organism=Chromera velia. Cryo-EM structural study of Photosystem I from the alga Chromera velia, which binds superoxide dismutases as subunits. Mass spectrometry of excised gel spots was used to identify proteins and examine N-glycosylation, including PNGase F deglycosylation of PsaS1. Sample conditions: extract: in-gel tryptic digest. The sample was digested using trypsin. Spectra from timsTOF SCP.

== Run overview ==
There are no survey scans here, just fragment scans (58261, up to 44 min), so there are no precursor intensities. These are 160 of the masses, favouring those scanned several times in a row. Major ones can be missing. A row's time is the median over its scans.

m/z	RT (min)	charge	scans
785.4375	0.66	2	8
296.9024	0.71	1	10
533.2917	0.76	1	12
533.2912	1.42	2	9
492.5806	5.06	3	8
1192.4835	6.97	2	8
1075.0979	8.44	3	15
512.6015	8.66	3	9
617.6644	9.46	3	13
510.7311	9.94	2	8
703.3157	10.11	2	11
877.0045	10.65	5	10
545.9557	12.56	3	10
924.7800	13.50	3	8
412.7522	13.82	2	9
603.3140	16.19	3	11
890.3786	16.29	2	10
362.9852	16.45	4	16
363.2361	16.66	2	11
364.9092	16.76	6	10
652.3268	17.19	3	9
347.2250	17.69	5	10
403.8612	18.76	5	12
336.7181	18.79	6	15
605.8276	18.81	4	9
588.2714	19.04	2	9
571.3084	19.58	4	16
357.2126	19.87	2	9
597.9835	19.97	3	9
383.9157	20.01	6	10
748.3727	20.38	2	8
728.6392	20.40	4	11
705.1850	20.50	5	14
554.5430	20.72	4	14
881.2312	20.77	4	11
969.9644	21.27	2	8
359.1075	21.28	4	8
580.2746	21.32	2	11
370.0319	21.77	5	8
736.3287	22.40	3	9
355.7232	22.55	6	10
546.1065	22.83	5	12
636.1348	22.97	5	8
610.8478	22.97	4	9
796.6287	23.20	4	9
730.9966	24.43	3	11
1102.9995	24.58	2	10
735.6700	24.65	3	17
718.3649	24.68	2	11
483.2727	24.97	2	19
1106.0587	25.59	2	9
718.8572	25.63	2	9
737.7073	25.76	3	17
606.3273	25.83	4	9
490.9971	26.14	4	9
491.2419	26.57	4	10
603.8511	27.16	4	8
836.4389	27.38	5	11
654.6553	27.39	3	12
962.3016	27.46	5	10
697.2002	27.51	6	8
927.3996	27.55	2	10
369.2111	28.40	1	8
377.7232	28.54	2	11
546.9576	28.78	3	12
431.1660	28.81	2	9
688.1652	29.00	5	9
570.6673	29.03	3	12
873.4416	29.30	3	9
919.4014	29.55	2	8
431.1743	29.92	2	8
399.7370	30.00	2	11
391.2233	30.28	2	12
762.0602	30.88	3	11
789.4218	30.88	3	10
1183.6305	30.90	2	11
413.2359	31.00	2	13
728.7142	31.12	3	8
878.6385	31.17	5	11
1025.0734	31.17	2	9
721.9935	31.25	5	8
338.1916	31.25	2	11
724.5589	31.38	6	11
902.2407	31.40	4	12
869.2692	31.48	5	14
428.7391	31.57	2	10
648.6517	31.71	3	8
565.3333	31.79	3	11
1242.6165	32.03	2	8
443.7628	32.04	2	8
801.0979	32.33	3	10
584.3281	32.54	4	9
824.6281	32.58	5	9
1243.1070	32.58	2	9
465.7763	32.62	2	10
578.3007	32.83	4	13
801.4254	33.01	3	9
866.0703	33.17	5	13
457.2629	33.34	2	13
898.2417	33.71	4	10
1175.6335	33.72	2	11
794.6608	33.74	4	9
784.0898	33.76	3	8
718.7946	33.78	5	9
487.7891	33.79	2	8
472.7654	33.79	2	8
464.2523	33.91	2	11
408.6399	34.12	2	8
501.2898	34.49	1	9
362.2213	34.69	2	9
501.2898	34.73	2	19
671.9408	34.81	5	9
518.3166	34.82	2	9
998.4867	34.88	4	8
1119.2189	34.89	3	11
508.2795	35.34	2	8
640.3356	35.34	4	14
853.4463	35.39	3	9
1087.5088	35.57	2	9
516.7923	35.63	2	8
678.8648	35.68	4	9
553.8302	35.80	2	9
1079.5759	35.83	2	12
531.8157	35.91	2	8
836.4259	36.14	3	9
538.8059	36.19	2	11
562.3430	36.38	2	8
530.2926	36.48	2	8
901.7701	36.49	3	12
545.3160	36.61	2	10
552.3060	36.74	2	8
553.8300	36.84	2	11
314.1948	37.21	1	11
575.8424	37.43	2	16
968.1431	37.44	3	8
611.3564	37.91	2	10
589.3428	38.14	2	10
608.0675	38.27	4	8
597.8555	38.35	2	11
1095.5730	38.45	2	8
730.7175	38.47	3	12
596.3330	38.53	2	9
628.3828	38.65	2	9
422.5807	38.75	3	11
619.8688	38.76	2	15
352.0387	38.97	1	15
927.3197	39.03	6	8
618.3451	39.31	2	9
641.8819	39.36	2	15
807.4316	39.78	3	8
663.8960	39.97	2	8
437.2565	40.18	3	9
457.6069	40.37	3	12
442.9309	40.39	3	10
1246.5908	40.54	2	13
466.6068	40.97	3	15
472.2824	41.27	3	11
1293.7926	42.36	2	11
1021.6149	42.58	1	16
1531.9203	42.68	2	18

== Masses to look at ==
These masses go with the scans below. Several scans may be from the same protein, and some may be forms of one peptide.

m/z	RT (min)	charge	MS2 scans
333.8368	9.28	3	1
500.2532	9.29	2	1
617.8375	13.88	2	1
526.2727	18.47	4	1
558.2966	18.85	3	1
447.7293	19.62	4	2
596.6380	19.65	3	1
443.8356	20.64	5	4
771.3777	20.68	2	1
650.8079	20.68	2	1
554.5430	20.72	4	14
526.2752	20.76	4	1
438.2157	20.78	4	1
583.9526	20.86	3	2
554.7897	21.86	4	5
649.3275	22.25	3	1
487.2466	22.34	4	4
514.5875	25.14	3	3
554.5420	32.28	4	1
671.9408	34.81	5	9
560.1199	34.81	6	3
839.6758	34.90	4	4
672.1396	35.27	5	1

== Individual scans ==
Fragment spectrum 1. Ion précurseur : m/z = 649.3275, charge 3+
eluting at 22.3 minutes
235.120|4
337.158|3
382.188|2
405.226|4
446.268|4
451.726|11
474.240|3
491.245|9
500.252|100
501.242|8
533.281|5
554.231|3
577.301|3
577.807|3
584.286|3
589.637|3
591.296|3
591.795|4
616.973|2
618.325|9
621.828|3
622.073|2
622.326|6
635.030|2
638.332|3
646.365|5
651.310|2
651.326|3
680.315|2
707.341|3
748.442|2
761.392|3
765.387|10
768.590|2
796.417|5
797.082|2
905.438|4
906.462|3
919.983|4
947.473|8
Ion assignments: 446.268 = y4; 618.325 = y6 +GD; 765.387 = y7 +F; 451.726 = y8^2 +H; 500.252 = y9^2 +P; 707.341 = y12^2 +IWD; 616.973 = y16^3; 405.226 = b4; 533.281 = b5 +Q; 646.365 = b6 +I; 947.473 = b8 +WD; 474.240 = b8^2; 591.296 = b10^2 +PH; 491.245 = y9-H2O^2; 235.120 = internal-PH; 337.158 = internal-AHQ; 382.188 = internal-PHF; 554.231 = internal-PHFGD; 591.795 = b10^2 isotope
Candidate peptides:
1. PVAHQIWDPHFGDALSR - firm

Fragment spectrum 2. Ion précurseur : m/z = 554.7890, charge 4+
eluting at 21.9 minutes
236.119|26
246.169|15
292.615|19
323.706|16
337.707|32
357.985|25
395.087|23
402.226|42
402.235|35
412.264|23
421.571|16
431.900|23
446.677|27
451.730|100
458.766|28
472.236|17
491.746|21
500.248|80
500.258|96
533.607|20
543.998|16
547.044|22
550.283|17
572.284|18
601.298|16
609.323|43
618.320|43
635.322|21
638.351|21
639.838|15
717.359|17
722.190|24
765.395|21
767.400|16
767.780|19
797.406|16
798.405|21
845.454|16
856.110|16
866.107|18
Against scan 1, this peptide measures about 270.17 Da heavier. Shared peaks include scan 1's y6, y7, y8^2 and y9^2. Moved by the same mass, divided by the ion's charge: that scan's b8^2 to 609.323 (b10^2 here).
Ion assignments: 618.320 = y6; 765.395 = y7 +F; 451.730 = y8^2 +H; 500.258 = y9^2 +P; 337.707 = b6^2; 402.226 = b7^2 +Q[Deamidated]; 458.766 = b8^2 +I; 609.323 = b10^2 +WD; 533.607 = b13^3 +PHF; 601.298 = y6-NH3; 491.746 = y9-NH3^2; 550.283 = precursor-H2O^4
Candidate peptides:
1. IRPVAHQ[Deamidated]IWDPHFGDALSR - good

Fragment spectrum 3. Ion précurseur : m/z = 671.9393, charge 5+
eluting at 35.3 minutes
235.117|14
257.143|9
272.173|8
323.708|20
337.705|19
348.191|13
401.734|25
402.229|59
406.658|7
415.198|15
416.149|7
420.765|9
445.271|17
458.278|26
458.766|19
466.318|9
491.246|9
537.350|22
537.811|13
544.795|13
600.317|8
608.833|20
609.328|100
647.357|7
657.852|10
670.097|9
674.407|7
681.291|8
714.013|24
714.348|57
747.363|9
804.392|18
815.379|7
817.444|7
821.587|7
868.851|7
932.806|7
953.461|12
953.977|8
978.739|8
Ion assignments: 348.191 = y3 +SNK; 953.461 = y16^2; 714.013 = y18^3 +PH; 466.318 = b4; 537.350 = b5 +A; 674.407 = b6 +H; 337.705 = b6^2; 401.734 = b7^2 +Q; 458.278 = b8^2 +I; 608.833 = b10^2 +WD; 600.317 = b10-NH3^2; 415.198 = internal-IWD; 714.348 = y18^3 isotope
Candidate peptides:
1. IRPVAHQIWDPHFGDALSRIYSDFWSNK - good

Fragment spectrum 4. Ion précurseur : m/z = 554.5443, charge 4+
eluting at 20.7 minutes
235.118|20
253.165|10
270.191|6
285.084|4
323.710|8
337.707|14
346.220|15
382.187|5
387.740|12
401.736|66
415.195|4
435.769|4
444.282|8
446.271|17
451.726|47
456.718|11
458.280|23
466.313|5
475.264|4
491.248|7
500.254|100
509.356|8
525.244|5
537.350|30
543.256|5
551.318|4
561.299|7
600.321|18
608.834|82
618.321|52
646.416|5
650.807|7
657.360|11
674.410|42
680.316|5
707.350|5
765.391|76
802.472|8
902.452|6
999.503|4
Relative to scan 2, this peptide measures about 0.98 Da lighter. The peaks in common include scan 2's b6^2, y6, y7, y8^2 and y9^2. Shifted by that mass, divided by the ion's charge: that scan's b7^2 to 401.736, b8^2 to 458.280, b10^2 to 608.834.
Ion assignments: 446.271 = y4; 561.299 = y5 +D; 618.321 = y6 +G; 765.391 = y7 +F; 902.452 = y8 +H; 451.726 = y8^2; 999.503 = y9 +P; 500.254 = y9^2; 650.807 = y11^2 +WD; 707.350 = y12^2 +I; 270.191 = b2 +IR; 466.313 = b4 +PV; 537.350 = b5 +A; 674.410 = b6 +H; 337.707 = b6^2; 802.472 = b7 +Q; 401.736 = b7^2; 458.280 = b8^2 +I; 551.318 = b9^2 +W; 608.834 = b10^2 +D; 657.360 = b11^2 +P; 491.248 = y9-H2O^2; 253.165 = b2-NH3; 509.356 = a5; 646.416 = a6; 235.118 = internal-PH; 382.187 = internal-PHF; 415.195 = internal-IWD; 543.256 = internal-QIWD
Candidate peptides:
1. IRPVAHQIWDPHFGDALSR - firm

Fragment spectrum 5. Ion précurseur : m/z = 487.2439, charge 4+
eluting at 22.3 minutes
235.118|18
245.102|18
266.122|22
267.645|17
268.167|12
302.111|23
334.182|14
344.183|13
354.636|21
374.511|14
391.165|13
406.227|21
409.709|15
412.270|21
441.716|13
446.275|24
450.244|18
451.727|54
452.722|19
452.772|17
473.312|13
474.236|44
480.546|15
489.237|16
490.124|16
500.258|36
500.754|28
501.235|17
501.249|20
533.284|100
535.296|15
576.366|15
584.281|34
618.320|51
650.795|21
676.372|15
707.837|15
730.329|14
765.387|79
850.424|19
The same neutral mass as scan 1, in a different charge state and at about the same time. Shared peaks include that scan's b5, b8^2, y4, y6, y7, y8^2 and y9^2.
Ion assignments: 446.275 = y4; 618.320 = y6 +GD; 765.387 = y7 +F; 451.727 = y8^2 +H; 500.258 = y9^2 +P; 650.795 = y11^2 +WD; 268.167 = b3 +PVA; 533.284 = b5 +HQ; 474.236 = b8^2 +IWD; 235.118 = internal-PH; 302.111 = internal-WD; 450.244 = internal-AHQI
Candidate peptides:
1. PVAHQIWDPHFGDALSR - firm

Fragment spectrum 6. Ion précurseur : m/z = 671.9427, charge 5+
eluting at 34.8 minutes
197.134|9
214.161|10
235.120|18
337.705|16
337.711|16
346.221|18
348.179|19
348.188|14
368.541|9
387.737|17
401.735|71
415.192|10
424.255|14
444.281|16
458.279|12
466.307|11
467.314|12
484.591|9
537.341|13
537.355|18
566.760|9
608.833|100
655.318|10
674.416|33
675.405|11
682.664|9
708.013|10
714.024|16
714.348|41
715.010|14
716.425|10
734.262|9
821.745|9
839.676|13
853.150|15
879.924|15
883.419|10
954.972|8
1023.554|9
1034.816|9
The same precursor as scan 3. The peaks in common include that scan's b5, b6, b6^2, b7^2, b8^2, b10^2, y3 and y18^3.
Ion assignments: 348.188 = y3 +SNK; 879.924 = y15^2; 714.024 = y18^3 +PHF; 466.307 = b4; 537.355 = b5 +A; 674.416 = b6 +H; 337.711 = b6^2; 401.735 = b7^2 +Q; 458.279 = b8^2 +I; 608.833 = b10^2 +WD; 839.676 = precursor^4; 235.120 = internal-PH
Candidate peptides:
1. IRPVAHQIWDPHFGDALSRIYSDFWSNK - good

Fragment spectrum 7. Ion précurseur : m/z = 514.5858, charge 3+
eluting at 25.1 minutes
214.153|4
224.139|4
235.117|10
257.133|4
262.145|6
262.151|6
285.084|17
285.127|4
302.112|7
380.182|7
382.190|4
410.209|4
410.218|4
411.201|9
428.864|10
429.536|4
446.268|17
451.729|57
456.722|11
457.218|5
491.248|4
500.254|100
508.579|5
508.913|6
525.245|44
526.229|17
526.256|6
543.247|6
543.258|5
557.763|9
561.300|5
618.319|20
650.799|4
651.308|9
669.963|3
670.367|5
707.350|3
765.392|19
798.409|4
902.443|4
Against scan 5, this peptide measures about 404.21 Da lighter. The peaks in common include that scan's y4, y6, y7, y8^2, y9^2 and y11^2.
Ion assignments: 262.151 = y2 +SR; 446.268 = y4 +AL; 561.300 = y5 +D; 618.319 = y6 +G; 765.392 = y7 +F; 902.443 = y8 +H; 451.729 = y8^2; 500.254 = y9^2 +P; 557.763 = y10^2 +D; 650.799 = y11^2 +W; 707.350 = y12^2 +I; 543.258 = b4; 491.248 = y9-H2O^2; 224.139 = b2-H2O; 410.218 = b3-H2O; 411.201 = b3-NH3; 525.245 = b4-H2O; 526.229 = b4-NH3; 380.182 = b6-H2O^2; 214.153 = a2; 508.579 = precursor-H2O^3; 508.913 = precursor-NH3^3; 235.117 = internal-PH; 302.112 = internal-WD; 382.190 = internal-PHF
Candidate peptides:
1. QIWDPHFGDALSR - firm

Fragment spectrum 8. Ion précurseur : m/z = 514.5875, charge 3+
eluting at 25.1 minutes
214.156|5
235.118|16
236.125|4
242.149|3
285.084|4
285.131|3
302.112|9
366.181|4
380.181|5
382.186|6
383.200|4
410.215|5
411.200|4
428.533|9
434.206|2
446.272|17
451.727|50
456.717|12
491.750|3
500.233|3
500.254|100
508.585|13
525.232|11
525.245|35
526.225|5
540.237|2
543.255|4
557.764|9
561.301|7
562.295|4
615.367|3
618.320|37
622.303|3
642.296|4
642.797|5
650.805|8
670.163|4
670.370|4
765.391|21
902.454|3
The same precursor as scan 7 and at about the same time. Recurring here: that scan's y5, y6, y7, y8, y8^2, y9^2, y10^2 and y11^2.
Ion assignments: 446.272 = y4; 561.301 = y5 +D; 618.320 = y6 +G; 765.391 = y7 +F; 383.200 = y7^2; 902.454 = y8 +H; 451.727 = y8^2; 500.254 = y9^2 +P; 557.764 = y10^2 +D; 650.805 = y11^2 +W; 434.206 = y11^3; 242.149 = b2 +QI; 543.255 = b4 +WD; 642.296 = y11-NH3^2; 410.215 = b3-H2O; 411.200 = b3-NH3; 525.245 = b4-H2O; 526.225 = b4-NH3; 622.303 = b5-H2O; 380.181 = b6-H2O^2; 540.237 = b9-NH3^2; 214.156 = a2; 508.585 = precursor-H2O^3; 235.118 = internal-PH; 302.112 = internal-WD; 382.186 = internal-PHF; 642.797 = y11-NH3^2 isotope
Candidate peptides:
1. QIWDPHFGDALSR - firm

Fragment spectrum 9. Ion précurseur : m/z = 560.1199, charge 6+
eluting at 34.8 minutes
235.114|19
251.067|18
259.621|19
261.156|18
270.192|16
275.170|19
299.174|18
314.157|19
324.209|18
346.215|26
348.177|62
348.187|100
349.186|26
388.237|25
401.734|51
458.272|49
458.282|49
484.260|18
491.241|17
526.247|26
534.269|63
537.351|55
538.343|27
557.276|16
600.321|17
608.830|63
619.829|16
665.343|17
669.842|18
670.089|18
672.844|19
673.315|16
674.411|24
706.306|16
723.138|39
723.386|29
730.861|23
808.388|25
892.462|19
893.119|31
Same neutral mass as scan 6, at another charge and at about the same time. Shared peaks include scan 6's b5, b6, b7^2, b8^2, b10^2 and y3.
Ion assignments: 261.156 = y2 +NK; 348.187 = y3 +S; 534.269 = y4 +W; 270.192 = b2 +IR; 537.351 = b5 +PVA; 674.411 = b6 +H; 401.734 = b7^2 +Q; 458.282 = b8^2 +I; 608.830 = b10^2 +WD; 484.260 = b12^3 +PH; 892.462 = b23^3; 600.321 = b10-NH3^2; 557.276 = precursor-NH3^6
Candidate peptides:
1. IRPVAHQIWDPHFGDALSRIYSDFWSNK - good

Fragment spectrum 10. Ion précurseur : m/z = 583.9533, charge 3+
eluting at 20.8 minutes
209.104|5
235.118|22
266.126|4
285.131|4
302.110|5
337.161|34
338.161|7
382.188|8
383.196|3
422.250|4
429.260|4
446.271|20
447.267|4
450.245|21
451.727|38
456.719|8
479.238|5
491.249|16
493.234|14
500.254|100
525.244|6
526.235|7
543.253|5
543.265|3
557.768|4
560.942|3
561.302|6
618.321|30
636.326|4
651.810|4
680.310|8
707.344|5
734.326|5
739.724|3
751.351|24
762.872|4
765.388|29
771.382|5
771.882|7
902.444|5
Relative to scan 5, the neutral mass is about 196.11 Da lighter. Shared peaks include that scan's y4, y6, y7, y8^2 and y9^2.
Ion assignments: 446.271 = y4; 561.302 = y5 +D; 618.321 = y6 +G; 765.388 = y7 +F; 383.196 = y7^2; 902.444 = y8 +H; 451.727 = y8^2; 500.254 = y9^2 +P; 557.768 = y10^2 +D; 707.344 = y12^2 +IW; 771.382 = y13^2 +Q; 209.104 = b2 +AH; 337.161 = b3 +Q; 450.245 = b4 +I; 636.326 = b5 +W; 751.351 = b6 +D; 493.234 = b8^2 +PH; 491.249 = y9-H2O^2; 762.872 = y13-NH3^2; 734.326 = b6-NH3; 422.250 = a4; 235.118 = internal-PH; 266.126 = internal-HQ; 382.188 = internal-PHF; 543.253 = internal-QIWD; 771.882 = y13^2 isotope
Candidate peptides:
1. AHQIWDPHFGDALSR - firm

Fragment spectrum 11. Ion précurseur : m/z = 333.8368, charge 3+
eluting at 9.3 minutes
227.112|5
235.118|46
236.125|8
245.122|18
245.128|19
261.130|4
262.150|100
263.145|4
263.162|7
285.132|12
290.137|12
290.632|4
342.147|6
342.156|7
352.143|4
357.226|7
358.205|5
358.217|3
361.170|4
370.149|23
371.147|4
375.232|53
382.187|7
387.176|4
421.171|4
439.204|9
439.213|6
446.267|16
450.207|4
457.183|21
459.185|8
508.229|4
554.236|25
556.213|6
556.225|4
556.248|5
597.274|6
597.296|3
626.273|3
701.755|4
Ion assignments: 262.150 = y2 +SR; 375.232 = y3 +L; 446.267 = y4 +A; 235.118 = b2 +PH; 382.187 = b3 +F; 439.213 = b4 +G; 554.236 = b5 +D; 245.122 = y2-NH3; 357.226 = y3-H2O; 358.205 = y3-NH3; 285.132 = internal-HF; 342.156 = internal-HFG; 457.183 = internal-HFGD
Candidate peptides:
1. PHFGDALSR - firm

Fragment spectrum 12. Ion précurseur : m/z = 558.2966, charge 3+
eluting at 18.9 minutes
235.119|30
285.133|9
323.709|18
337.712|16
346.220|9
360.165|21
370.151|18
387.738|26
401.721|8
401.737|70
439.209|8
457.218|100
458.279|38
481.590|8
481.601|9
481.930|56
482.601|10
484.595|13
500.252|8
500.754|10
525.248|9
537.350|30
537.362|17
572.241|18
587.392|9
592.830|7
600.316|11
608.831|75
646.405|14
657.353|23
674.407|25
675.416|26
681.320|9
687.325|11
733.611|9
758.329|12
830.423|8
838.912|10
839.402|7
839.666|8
Relative to scan 4, this peptide measures about 542.28 Da lighter. Shared peaks include scan 4's b5, b6, b6^2, b7^2, b8^2, b10^2 and b11^2. Shifted by that mass: scan 4's y8 to 360.165 (y3 here), y9 to 457.218 (y4 here).
Ion assignments: 360.165 = y3 +HFG; 457.218 = y4 +P; 572.241 = y5 +D; 758.329 = y6 +W; 537.350 = b5; 674.407 = b6 +H; 337.712 = b6^2; 401.737 = b7^2 +Q; 458.279 = b8^2 +I; 608.831 = b10^2 +WD; 657.353 = b11^2 +P; 439.209 = y4-H2O; 600.316 = b10-NH3^2; 235.119 = internal-PH; 285.133 = internal-HF
Candidate peptides:
1. IRPVAHQIWDPHFG - firm

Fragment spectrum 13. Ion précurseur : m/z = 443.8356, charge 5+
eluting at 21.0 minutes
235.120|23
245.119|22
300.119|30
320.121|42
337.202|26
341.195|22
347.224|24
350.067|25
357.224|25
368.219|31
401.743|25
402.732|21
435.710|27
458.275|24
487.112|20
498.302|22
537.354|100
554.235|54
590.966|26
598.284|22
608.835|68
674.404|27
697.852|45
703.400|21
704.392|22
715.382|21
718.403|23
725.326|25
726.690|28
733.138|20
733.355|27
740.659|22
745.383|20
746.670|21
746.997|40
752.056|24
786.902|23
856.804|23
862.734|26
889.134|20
The same neutral mass as scan 4, in a different charge state and at about the same time. Shared peaks include scan 4's b5, b6, b7^2, b8^2 and b10^2.
Ion assignments: 537.354 = b5; 674.404 = b6 +H; 401.743 = b7^2 +Q; 458.275 = b8^2 +I; 608.835 = b10^2 +WD; 357.224 = y3-H2O; 554.235 = internal-PHFGD
Candidate peptides:
1. IRPVAHQIWDPHFGDALSR - good

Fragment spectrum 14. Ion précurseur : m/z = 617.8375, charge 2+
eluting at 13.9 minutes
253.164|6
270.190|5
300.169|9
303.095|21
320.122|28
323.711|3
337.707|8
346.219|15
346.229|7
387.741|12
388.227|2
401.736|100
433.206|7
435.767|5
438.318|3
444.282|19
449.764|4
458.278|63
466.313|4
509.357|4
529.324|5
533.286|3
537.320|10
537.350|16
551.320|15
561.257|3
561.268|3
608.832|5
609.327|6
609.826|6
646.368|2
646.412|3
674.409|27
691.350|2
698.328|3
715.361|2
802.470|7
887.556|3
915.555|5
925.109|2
Compared with scan 12, this peptide measures about 438.21 Da lighter. The peaks in common include scan 12's b5, b6, b6^2, b7^2 and b8^2. Moved by the same mass: that scan's y6 to 320.122 (y2 here).
Ion assignments: 320.122 = y2 +WD; 433.206 = y3 +I; 561.268 = y4 +Q; 698.328 = y5 +H; 270.190 = b2 +IR; 466.313 = b4 +PV; 537.350 = b5 +A; 674.409 = b6 +H; 337.707 = b6^2; 802.470 = b7 +Q; 401.736 = b7^2; 915.555 = b8 +I; 458.278 = b8^2; 551.320 = b9^2 +W; 253.164 = b2-NH3; 449.764 = b8-NH3^2; 438.318 = a4; 509.357 = a5; 646.412 = a6; 887.556 = a8; 608.832 = precursor-H2O^2; 609.327 = precursor-NH3^2; 300.169 = internal-IW; 533.286 = internal-PVAHQ; 646.368 = internal-PVAHQI; 609.826 = precursor-NH3^2 isotope
Candidate peptides:
1. IRPVAHQIWD - firm

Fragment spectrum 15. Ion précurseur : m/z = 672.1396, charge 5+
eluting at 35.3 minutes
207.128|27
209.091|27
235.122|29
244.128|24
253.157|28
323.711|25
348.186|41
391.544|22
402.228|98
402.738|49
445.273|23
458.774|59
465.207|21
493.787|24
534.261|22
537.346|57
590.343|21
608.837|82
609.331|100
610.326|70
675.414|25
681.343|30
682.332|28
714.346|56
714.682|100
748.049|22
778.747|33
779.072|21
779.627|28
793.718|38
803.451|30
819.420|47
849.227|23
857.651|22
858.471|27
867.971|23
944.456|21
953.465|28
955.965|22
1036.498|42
Against scan 6, this peptide measures about 0.98 Da heavier. Shared peaks include that scan's b5 and y3. Moved by the same mass, divided by the ion's charge: that scan's b7^2 to 402.228, b8^2 to 458.774, b10^2 to 609.331.
Ion assignments: 348.186 = y3 +SNK; 534.261 = y4 +W; 681.343 = y5 +F; 953.465 = y16^2; 537.346 = b5; 803.451 = b7 +HQ[Deamidated]; 402.228 = b7^2; 458.774 = b8^2 +I; 609.331 = b10^2 +WD; 244.128 = y2-NH3; 944.456 = y16-H2O^2; 819.420 = b14-H2O^2
Candidate peptides:
1. IRPVAHQ[Deamidated]IWDPHFGDALSRIYSDFWSNK - good

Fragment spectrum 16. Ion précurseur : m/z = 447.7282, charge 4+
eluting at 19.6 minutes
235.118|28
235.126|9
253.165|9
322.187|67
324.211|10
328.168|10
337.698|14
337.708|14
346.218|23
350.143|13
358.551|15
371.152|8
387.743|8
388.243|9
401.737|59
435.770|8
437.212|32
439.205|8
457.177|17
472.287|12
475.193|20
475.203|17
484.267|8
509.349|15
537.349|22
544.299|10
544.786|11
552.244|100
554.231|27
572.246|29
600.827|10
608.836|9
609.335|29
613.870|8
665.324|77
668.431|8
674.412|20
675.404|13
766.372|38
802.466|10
Compared with scan 12, this peptide measures about 115.02 Da heavier. Shared peaks include scan 12's b5, b6, b6^2, b7^2 and b10^2. Shifted by that mass: that scan's y3 to 475.193 (y4 here), y4 to 572.246 (y5 here).
Ion assignments: 475.193 = y4; 572.246 = y5 +P; 537.349 = b5; 674.412 = b6 +H; 337.708 = b6^2; 802.466 = b7 +Q; 401.737 = b7^2; 608.836 = b10^2 +IWD; 457.177 = y4-H2O; 554.231 = y5-H2O; 253.165 = b2-NH3; 350.143 = internal-DPH; 439.205 = internal-PHFG
Candidate peptides:
1. IRPVAHQIWDPHFGD - good

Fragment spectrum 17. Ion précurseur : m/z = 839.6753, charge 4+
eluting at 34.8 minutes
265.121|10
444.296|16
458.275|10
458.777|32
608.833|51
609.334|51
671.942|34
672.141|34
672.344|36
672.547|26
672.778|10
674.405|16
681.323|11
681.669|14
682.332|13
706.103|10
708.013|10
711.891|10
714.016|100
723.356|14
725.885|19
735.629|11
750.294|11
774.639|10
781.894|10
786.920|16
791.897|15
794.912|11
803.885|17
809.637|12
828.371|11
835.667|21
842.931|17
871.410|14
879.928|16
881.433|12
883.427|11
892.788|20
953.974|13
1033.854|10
The same neutral mass as scan 9, at another charge and at about the same time. Shared peaks include scan 9's b6, b8^2 and b10^2.
Ion assignments: 681.323 = y5; 879.928 = y15^2; 681.669 = y17^3 +HF; 714.016 = y18^3 +P; 674.405 = b6; 458.275 = b8^2 +QI; 608.833 = b10^2 +WD; 725.885 = b12^2 +PH; 871.410 = y15-NH3^2; 609.334 = b10^2 isotope
Candidate peptides:
1. IRPVAHQIWDPHFGDALSRIYSDFWSNK - good

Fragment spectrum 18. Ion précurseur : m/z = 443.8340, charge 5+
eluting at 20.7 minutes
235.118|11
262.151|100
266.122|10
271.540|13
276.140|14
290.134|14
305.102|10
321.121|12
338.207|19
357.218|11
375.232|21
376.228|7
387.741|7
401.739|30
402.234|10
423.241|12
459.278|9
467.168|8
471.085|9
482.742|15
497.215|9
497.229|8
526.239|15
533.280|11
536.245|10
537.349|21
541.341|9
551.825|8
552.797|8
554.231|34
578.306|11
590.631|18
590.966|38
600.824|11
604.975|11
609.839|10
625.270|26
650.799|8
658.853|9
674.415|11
Same precursor as scan 13 and at about the same time. The peaks in common include that scan's b5, b6 and b7^2.
Ion assignments: 262.151 = y2 +SR; 375.232 = y3 +L; 650.799 = y11^2; 537.349 = b5; 674.415 = b6 +H; 401.739 = b7^2 +Q; 533.280 = b13^3; 590.631 = b15^3 +GD; 357.218 = y3-H2O; 497.215 = internal-DPHF; 554.231 = internal-PHFGD; 625.270 = internal-PHFGDA; 590.966 = b15^3 isotope
Candidate peptides:
1. IRPVAHQIWDPHFGDALSR - good

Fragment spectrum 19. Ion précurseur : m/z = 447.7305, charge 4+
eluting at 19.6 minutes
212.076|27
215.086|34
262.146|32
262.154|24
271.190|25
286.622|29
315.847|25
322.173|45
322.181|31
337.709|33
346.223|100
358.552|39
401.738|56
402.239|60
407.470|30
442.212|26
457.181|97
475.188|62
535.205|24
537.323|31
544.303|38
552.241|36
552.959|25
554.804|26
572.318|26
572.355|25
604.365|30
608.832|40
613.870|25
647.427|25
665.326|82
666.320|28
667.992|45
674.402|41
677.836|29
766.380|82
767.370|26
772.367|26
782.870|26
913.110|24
The same precursor as scan 16 and at about the same time. Shared peaks include that scan's b6, b6^2, b7^2, b10^2 and y4.
Ion assignments: 475.188 = y4; 286.622 = y5^2 +P; 674.402 = b6; 337.709 = b6^2; 401.738 = b7^2 +Q; 608.832 = b10^2 +IWD; 457.181 = y4-H2O
Candidate peptides:
1. IRPVAHQIWDPHFGD - tentative

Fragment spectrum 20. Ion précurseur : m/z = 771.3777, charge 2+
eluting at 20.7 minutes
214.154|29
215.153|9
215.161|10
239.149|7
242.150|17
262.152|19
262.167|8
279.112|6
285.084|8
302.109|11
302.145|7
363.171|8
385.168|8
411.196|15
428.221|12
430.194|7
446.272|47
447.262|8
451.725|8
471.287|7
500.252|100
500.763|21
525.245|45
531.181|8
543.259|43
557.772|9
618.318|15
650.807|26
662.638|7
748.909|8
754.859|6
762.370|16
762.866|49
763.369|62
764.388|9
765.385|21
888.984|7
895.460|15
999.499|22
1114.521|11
Same neutral mass as scan 8, at another charge, but 4 min earlier. Shared peaks include that scan's b4, y4, y6, y7, y8^2, y9^2, y10^2 and y11^2.
Ion assignments: 262.152 = y2 +SR; 446.272 = y4 +AL; 618.318 = y6 +GD; 765.385 = y7 +F; 451.725 = y8^2 +H; 999.499 = y9 +P; 500.252 = y9^2; 1114.521 = y10 +D; 557.772 = y10^2; 650.807 = y11^2 +W; 242.150 = b2 +QI; 428.221 = b3 +W; 543.259 = b4 +D; 411.196 = b3-NH3; 525.245 = b4-H2O; 214.154 = a2; 762.370 = precursor-H2O^2; 762.866 = precursor-NH3^2; 763.369 = precursor-NH3^2 isotope
Candidate peptides:
1. QIWDPHFGDALSR - firm

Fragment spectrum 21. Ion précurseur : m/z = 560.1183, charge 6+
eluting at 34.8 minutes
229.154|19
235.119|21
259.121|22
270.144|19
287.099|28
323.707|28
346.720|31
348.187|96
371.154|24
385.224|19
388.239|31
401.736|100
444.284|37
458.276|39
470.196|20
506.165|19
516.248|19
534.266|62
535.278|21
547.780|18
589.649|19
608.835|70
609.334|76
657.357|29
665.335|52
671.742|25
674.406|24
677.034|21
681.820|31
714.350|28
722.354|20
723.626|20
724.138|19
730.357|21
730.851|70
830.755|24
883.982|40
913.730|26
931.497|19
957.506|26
The same neutral mass as scan 17, at another charge and at about the same time. Shared peaks include scan 17's b6, b8^2 and b10^2.
Ion assignments: 348.187 = y3 +SNK; 534.266 = y4 +W; 674.406 = b6; 401.736 = b7^2 +Q; 458.276 = b8^2 +I; 608.835 = b10^2 +WD; 657.357 = b11^2 +P; 516.248 = y4-H2O; 259.121 = y4-NH3^2; 609.334 = b10^2 isotope
Candidate peptides:
1. IRPVAHQIWDPHFGDALSRIYSDFWSNK - good

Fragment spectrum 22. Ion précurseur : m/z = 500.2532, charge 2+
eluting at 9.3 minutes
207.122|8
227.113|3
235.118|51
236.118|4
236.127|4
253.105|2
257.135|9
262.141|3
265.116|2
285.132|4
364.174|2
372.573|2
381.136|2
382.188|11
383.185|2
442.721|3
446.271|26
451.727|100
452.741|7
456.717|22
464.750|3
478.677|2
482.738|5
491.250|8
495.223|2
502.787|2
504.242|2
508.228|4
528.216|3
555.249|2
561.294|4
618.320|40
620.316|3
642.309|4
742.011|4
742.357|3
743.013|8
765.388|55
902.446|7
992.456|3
The same neutral mass as scan 11, in a different charge state and at about the same time. Recurring here: scan 11's b2, b3 and y4.
Ion assignments: 446.271 = y4; 561.294 = y5 +D; 618.320 = y6 +G; 765.388 = y7 +F; 902.446 = y8 +H; 451.727 = y8^2; 235.118 = b2 +PH; 382.188 = b3 +F; 442.721 = y8-H2O^2; 364.174 = b3-H2O; 207.122 = a2; 491.250 = precursor-H2O^2; 285.132 = internal-HF
Candidate peptides:
1. PHFGDALSR - firm

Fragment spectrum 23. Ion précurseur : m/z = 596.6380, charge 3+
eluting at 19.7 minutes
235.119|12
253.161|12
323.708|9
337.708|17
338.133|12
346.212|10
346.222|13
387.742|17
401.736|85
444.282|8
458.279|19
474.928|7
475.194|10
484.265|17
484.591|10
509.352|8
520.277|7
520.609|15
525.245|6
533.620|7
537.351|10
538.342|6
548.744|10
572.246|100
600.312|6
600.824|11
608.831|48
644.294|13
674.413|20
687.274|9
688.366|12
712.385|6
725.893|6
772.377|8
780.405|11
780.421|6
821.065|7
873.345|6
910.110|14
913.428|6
Same neutral mass as scan 16, in a different charge state and at about the same time. The peaks in common include scan 16's b5, b6, b6^2, b7^2, b10^2, y4 and y5.
Ion assignments: 338.133 = y3 +FGD; 475.194 = y4 +H; 572.246 = y5 +P; 687.274 = y6 +D; 873.345 = y7 +W; 537.351 = b5; 674.413 = b6 +H; 337.708 = b6^2; 401.736 = b7^2 +Q; 458.279 = b8^2 +I; 608.831 = b10^2 +WD; 725.893 = b12^2 +PH; 548.744 = y9-H2O^2; 253.161 = b2-NH3; 600.312 = b10-NH3^2; 509.352 = a5; 235.119 = internal-PH
Candidate peptides:
1. IRPVAHQIWDPHFGD - firm

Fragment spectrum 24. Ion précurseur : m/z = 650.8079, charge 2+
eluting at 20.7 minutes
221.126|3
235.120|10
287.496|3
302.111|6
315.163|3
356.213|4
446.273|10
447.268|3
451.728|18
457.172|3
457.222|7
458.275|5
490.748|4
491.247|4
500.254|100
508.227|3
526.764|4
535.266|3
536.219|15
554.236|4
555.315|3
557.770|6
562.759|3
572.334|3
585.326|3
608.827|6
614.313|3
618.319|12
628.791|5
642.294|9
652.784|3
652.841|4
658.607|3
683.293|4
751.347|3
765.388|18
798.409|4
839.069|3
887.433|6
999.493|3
Relative to scan 7, the neutral mass is about 241.13 Da lighter. Shared peaks include that scan's y4, y6, y7, y8^2, y9^2 and y10^2.
Ion assignments: 446.273 = y4; 618.319 = y6 +GD; 765.388 = y7 +F; 451.728 = y8^2 +H; 999.493 = y9 +P; 500.254 = y9^2; 557.770 = y10^2 +D; 302.111 = b2 +WD; 536.219 = b4 +PH; 683.293 = b5 +F; 491.247 = y9-H2O^2; 508.227 = a4; 642.294 = precursor-NH3^2; 235.120 = internal-PH; 554.236 = internal-PHFGD
Candidate peptides:
1. WDPHFGDALSR - firm

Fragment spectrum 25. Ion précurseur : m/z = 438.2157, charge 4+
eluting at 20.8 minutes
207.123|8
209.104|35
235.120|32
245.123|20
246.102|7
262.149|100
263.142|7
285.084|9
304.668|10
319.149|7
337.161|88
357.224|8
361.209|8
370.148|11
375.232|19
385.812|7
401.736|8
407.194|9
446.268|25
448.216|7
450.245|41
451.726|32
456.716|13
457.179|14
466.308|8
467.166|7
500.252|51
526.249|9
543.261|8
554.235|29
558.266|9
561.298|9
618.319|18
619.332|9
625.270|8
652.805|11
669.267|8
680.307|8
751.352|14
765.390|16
The same neutral mass as scan 10, at another charge and at about the same time. The peaks in common include scan 10's b4, b6, y4, y5, y6, y7, y8^2 and y9^2.
Ion assignments: 262.149 = y2 +SR; 375.232 = y3 +L; 446.268 = y4 +A; 561.298 = y5 +D; 618.319 = y6 +G; 765.390 = y7 +F; 451.726 = y8^2 +H; 500.252 = y9^2 +P; 209.104 = b2 +AH; 337.161 = b3 +Q; 450.245 = b4 +I; 751.352 = b6 +WD; 245.123 = y2-NH3; 357.224 = y3-H2O; 319.149 = b3-H2O; 207.123 = internal-PH-CO; 235.120 = internal-PH; 457.179 = internal-HFGD; 554.235 = internal-PHFGD; 625.270 = internal-PHFGDA
Candidate peptides:
1. AHQIWDPHFGDALSR - firm

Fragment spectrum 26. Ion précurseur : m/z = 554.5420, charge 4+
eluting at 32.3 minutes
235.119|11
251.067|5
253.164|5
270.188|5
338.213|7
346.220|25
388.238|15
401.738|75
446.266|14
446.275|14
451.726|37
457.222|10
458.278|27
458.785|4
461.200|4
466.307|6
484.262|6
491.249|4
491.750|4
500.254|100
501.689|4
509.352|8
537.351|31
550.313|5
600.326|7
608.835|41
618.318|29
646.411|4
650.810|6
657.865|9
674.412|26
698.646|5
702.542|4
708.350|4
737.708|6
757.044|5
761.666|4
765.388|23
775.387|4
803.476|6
The same neutral mass as scan 13, at another charge, but 11 min later. Recurring here: that scan's b5, b6, b7^2, b8^2 and b10^2.
Ion assignments: 446.275 = y4; 618.318 = y6 +GD; 765.388 = y7 +F; 451.726 = y8^2 +H; 500.254 = y9^2 +P; 650.810 = y11^2 +WD; 270.188 = b2 +IR; 466.307 = b4 +PV; 537.351 = b5 +A; 674.412 = b6 +H; 401.738 = b7^2 +Q; 458.278 = b8^2 +I; 608.835 = b10^2 +WD; 484.262 = b12^3 +PH; 491.249 = y9-H2O^2; 491.750 = y9-NH3^2; 253.164 = b2-NH3; 600.326 = b10-NH3^2; 646.411 = a6; 235.119 = internal-PH
Candidate peptides:
1. IRPVAHQIWDPHFGDALSR - firm

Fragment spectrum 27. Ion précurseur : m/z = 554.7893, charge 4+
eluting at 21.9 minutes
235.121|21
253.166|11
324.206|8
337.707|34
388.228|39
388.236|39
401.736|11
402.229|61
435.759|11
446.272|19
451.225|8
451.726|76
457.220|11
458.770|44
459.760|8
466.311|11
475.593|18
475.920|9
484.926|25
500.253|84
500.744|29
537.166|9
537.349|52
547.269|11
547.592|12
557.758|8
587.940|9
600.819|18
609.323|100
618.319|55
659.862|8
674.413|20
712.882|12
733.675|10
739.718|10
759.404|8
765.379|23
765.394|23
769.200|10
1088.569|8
The same precursor as scan 2 and at about the same time. Recurring here: scan 2's b6^2, b7^2, b8^2, b10^2, y6, y8^2 and y9^2.
Ion assignments: 446.272 = y4; 618.319 = y6 +GD; 451.726 = y8^2 +HF; 500.253 = y9^2 +P; 466.311 = b4; 537.349 = b5 +A; 674.413 = b6 +H; 337.707 = b6^2; 402.229 = b7^2 +Q[Deamidated]; 458.770 = b8^2 +I; 609.323 = b10^2 +WD; 253.166 = b2-NH3; 451.225 = internal-AHQ[Deamidated]I
Candidate peptides:
1. IRPVAHQ[Deamidated]IWDPHFGDALSR - firm

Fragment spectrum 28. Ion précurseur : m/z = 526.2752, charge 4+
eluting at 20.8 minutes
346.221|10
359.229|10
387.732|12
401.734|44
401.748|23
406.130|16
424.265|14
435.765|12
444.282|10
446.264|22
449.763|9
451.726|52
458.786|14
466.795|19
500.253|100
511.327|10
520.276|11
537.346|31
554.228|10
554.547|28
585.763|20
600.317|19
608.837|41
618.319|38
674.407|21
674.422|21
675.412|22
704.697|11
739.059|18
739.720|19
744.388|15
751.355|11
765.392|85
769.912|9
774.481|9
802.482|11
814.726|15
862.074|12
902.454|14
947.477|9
Relative to scan 26, this peptide measures about 113.07 Da lighter. Recurring here: that scan's y4, y6, y7, y8^2 and y9^2. Shifted by that mass, divided by the ion's charge: scan 26's b8^2 to 401.734 (b7^2 here).
Ion assignments: 446.264 = y4; 618.319 = y6 +GD; 765.392 = y7 +F; 902.454 = y8 +H; 451.726 = y8^2; 500.253 = y9^2 +P; 424.265 = b4; 802.482 = b7 +HQI; 401.734 = b7^2; 600.317 = y6-H2O
Candidate peptides:
1. RPVAHQIWDPHFGDALSR - good

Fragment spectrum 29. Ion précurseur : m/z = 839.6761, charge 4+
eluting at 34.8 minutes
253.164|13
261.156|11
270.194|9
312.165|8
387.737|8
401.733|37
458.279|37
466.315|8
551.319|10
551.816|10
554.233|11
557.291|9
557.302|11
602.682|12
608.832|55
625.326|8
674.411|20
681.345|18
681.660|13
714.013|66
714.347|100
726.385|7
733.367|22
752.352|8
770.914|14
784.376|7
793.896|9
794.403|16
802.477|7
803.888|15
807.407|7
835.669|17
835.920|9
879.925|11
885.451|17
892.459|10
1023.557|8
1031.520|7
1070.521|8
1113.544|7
The same neutral mass as scan 9, at another charge and at about the same time. The peaks in common include that scan's b2, b6, b7^2, b8^2, b10^2, b23^3 and y2.
Ion assignments: 261.156 = y2 +NK; 681.345 = y5 +FWS; 793.896 = y13^2; 879.925 = y15^2 +GD; 681.660 = y17^3 +HF; 1070.521 = y18^2 +P; 714.013 = y18^3; 752.352 = y19^3 +D; 270.194 = b2 +IR; 466.315 = b4 +PV; 674.411 = b6 +AH; 802.477 = b7 +Q; 401.733 = b7^2; 458.279 = b8^2 +I; 551.319 = b9^2 +W; 608.832 = b10^2 +D; 885.451 = b15^2; 892.459 = b23^3; 253.164 = b2-NH3; 554.233 = internal-PHFGD; 551.816 = b9^2 isotope; 714.347 = y18^3 isotope; 794.403 = y13^2 isotope
Candidate peptides:
1. IRPVAHQIWDPHFGDALSRIYSDFWSNK - good

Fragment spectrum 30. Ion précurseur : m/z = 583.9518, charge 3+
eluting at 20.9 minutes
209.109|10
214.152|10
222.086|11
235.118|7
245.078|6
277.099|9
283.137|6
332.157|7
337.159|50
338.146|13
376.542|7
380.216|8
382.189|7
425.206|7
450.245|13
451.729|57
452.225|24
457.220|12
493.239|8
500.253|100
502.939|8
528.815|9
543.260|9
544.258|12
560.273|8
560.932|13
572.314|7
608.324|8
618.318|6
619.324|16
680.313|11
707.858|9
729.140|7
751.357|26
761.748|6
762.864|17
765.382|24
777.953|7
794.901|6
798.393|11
The same neutral mass as scan 25, in a different charge state and at about the same time. Recurring here: that scan's b3, b4, b6, y6, y7, y8^2 and y9^2.
Ion assignments: 618.318 = y6; 765.382 = y7 +F; 451.729 = y8^2 +H; 500.253 = y9^2 +P; 560.273 = y14^3; 337.159 = b3 +AHQ; 450.245 = b4 +I; 751.357 = b6 +WD; 493.239 = b8^2 +PH; 762.864 = y13-NH3^2; 235.118 = internal-PH; 382.189 = internal-PHF
Candidate peptides:
1. AHQIWDPHFGDALSR - good

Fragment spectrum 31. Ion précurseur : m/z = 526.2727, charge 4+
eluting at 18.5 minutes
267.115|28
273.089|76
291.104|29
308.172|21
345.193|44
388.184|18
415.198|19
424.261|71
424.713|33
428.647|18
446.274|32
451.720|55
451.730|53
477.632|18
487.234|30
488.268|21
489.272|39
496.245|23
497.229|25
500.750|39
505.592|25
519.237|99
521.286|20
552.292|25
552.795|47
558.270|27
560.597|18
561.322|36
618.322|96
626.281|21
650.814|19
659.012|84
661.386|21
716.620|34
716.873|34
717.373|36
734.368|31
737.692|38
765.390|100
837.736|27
The same precursor as scan 28, but 2 min earlier. Shared peaks include that scan's b4, y4, y6, y7 and y8^2.
Ion assignments: 446.274 = y4; 618.322 = y6 +GD; 765.390 = y7 +F; 451.730 = y8^2 +H; 650.814 = y11^2 +WDP; 424.261 = b4; 561.322 = b5 +H; 345.193 = b6^2 +Q; 552.292 = b9^2 +IWD; 734.368 = b12-NH3^2; 308.172 = internal-VAH; 415.198 = internal-IWD
Candidate peptides:
1. RPVAHQIWDPHFGDALSR - firm

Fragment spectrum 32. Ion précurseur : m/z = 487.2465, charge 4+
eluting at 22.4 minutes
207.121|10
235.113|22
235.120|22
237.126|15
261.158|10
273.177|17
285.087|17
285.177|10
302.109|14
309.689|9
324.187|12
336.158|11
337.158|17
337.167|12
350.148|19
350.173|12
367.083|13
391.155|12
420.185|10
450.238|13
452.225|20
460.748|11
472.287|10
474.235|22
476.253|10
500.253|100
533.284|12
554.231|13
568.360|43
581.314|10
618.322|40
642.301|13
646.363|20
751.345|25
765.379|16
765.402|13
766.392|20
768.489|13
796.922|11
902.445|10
The same neutral mass as scan 1, at another charge and at about the same time. Recurring here: scan 1's b5, b6, b8^2, y6, y7 and y9^2.
Ion assignments: 618.322 = y6; 765.379 = y7 +F; 902.445 = y8 +H; 500.253 = y9^2 +P; 533.284 = b5; 646.363 = b6 +I; 474.235 = b8^2 +WD; 642.301 = y11-NH3^2; 337.158 = internal-AHQ; 554.231 = internal-PHFGD
Candidate peptides:
1. PVAHQIWDPHFGDALSR - good

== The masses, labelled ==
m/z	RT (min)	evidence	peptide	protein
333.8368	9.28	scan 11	PHFGDALSR	psaB
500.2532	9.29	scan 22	PHFGDALSR	psaB
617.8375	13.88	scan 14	IRPVAHQIWD	psaB
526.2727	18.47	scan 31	RPVAHQIWDPHFGDALSR	psaB
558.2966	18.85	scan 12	IRPVAHQIWDPHFG	psaB
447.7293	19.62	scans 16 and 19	IRPVAHQIWDPHFGD	psaB
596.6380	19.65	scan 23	IRPVAHQIWDPHFGD	psaB
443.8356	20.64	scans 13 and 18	IRPVAHQIWDPHFGDALSR	psaB
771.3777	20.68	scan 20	QIWDPHFGDALSR	psaB
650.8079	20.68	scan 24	WDPHFGDALSR	psaB
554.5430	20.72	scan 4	IRPVAHQIWDPHFGDALSR	psaB
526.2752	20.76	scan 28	RPVAHQIWDPHFGDALSR	psaB
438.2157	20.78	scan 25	AHQIWDPHFGDALSR	psaB
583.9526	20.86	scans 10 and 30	AHQIWDPHFGDALSR	psaB
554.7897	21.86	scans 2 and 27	IRPVAHQ[Deamidated]IWDPHFGDALSR	psaB
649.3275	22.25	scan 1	PVAHQIWDPHFGDALSR	psaB
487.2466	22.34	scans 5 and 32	PVAHQIWDPHFGDALSR	psaB
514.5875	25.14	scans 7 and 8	QIWDPHFGDALSR	psaB
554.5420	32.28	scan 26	IRPVAHQIWDPHFGDALSR	psaB
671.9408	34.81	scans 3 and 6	IRPVAHQIWDPHFGDALSRIYSDFWSNK	psaB
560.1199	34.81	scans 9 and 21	IRPVAHQIWDPHFGDALSRIYSDFWSNK	psaB
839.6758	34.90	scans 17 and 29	IRPVAHQIWDPHFGDALSRIYSDFWSNK	psaB
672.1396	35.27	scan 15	IRPVAHQ[Deamidated]IWDPHFGDALSRIYSDFWSNK	psaB

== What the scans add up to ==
- Scans 1, 2, 3, 4, 5, 6, 7, 8, 9, 10, 11, 12, 13, 14, 15, 16, 17, 18, 20, 21, 22, 23, 24, 25, 26, 27, 28, 29, 30, 31 and 32: 11 peptides of photosystem I (psaB, D9IXI4, Chromera velia). These scans cover residues 396-423 of its 1139 residues. Scan 19 may belong here too.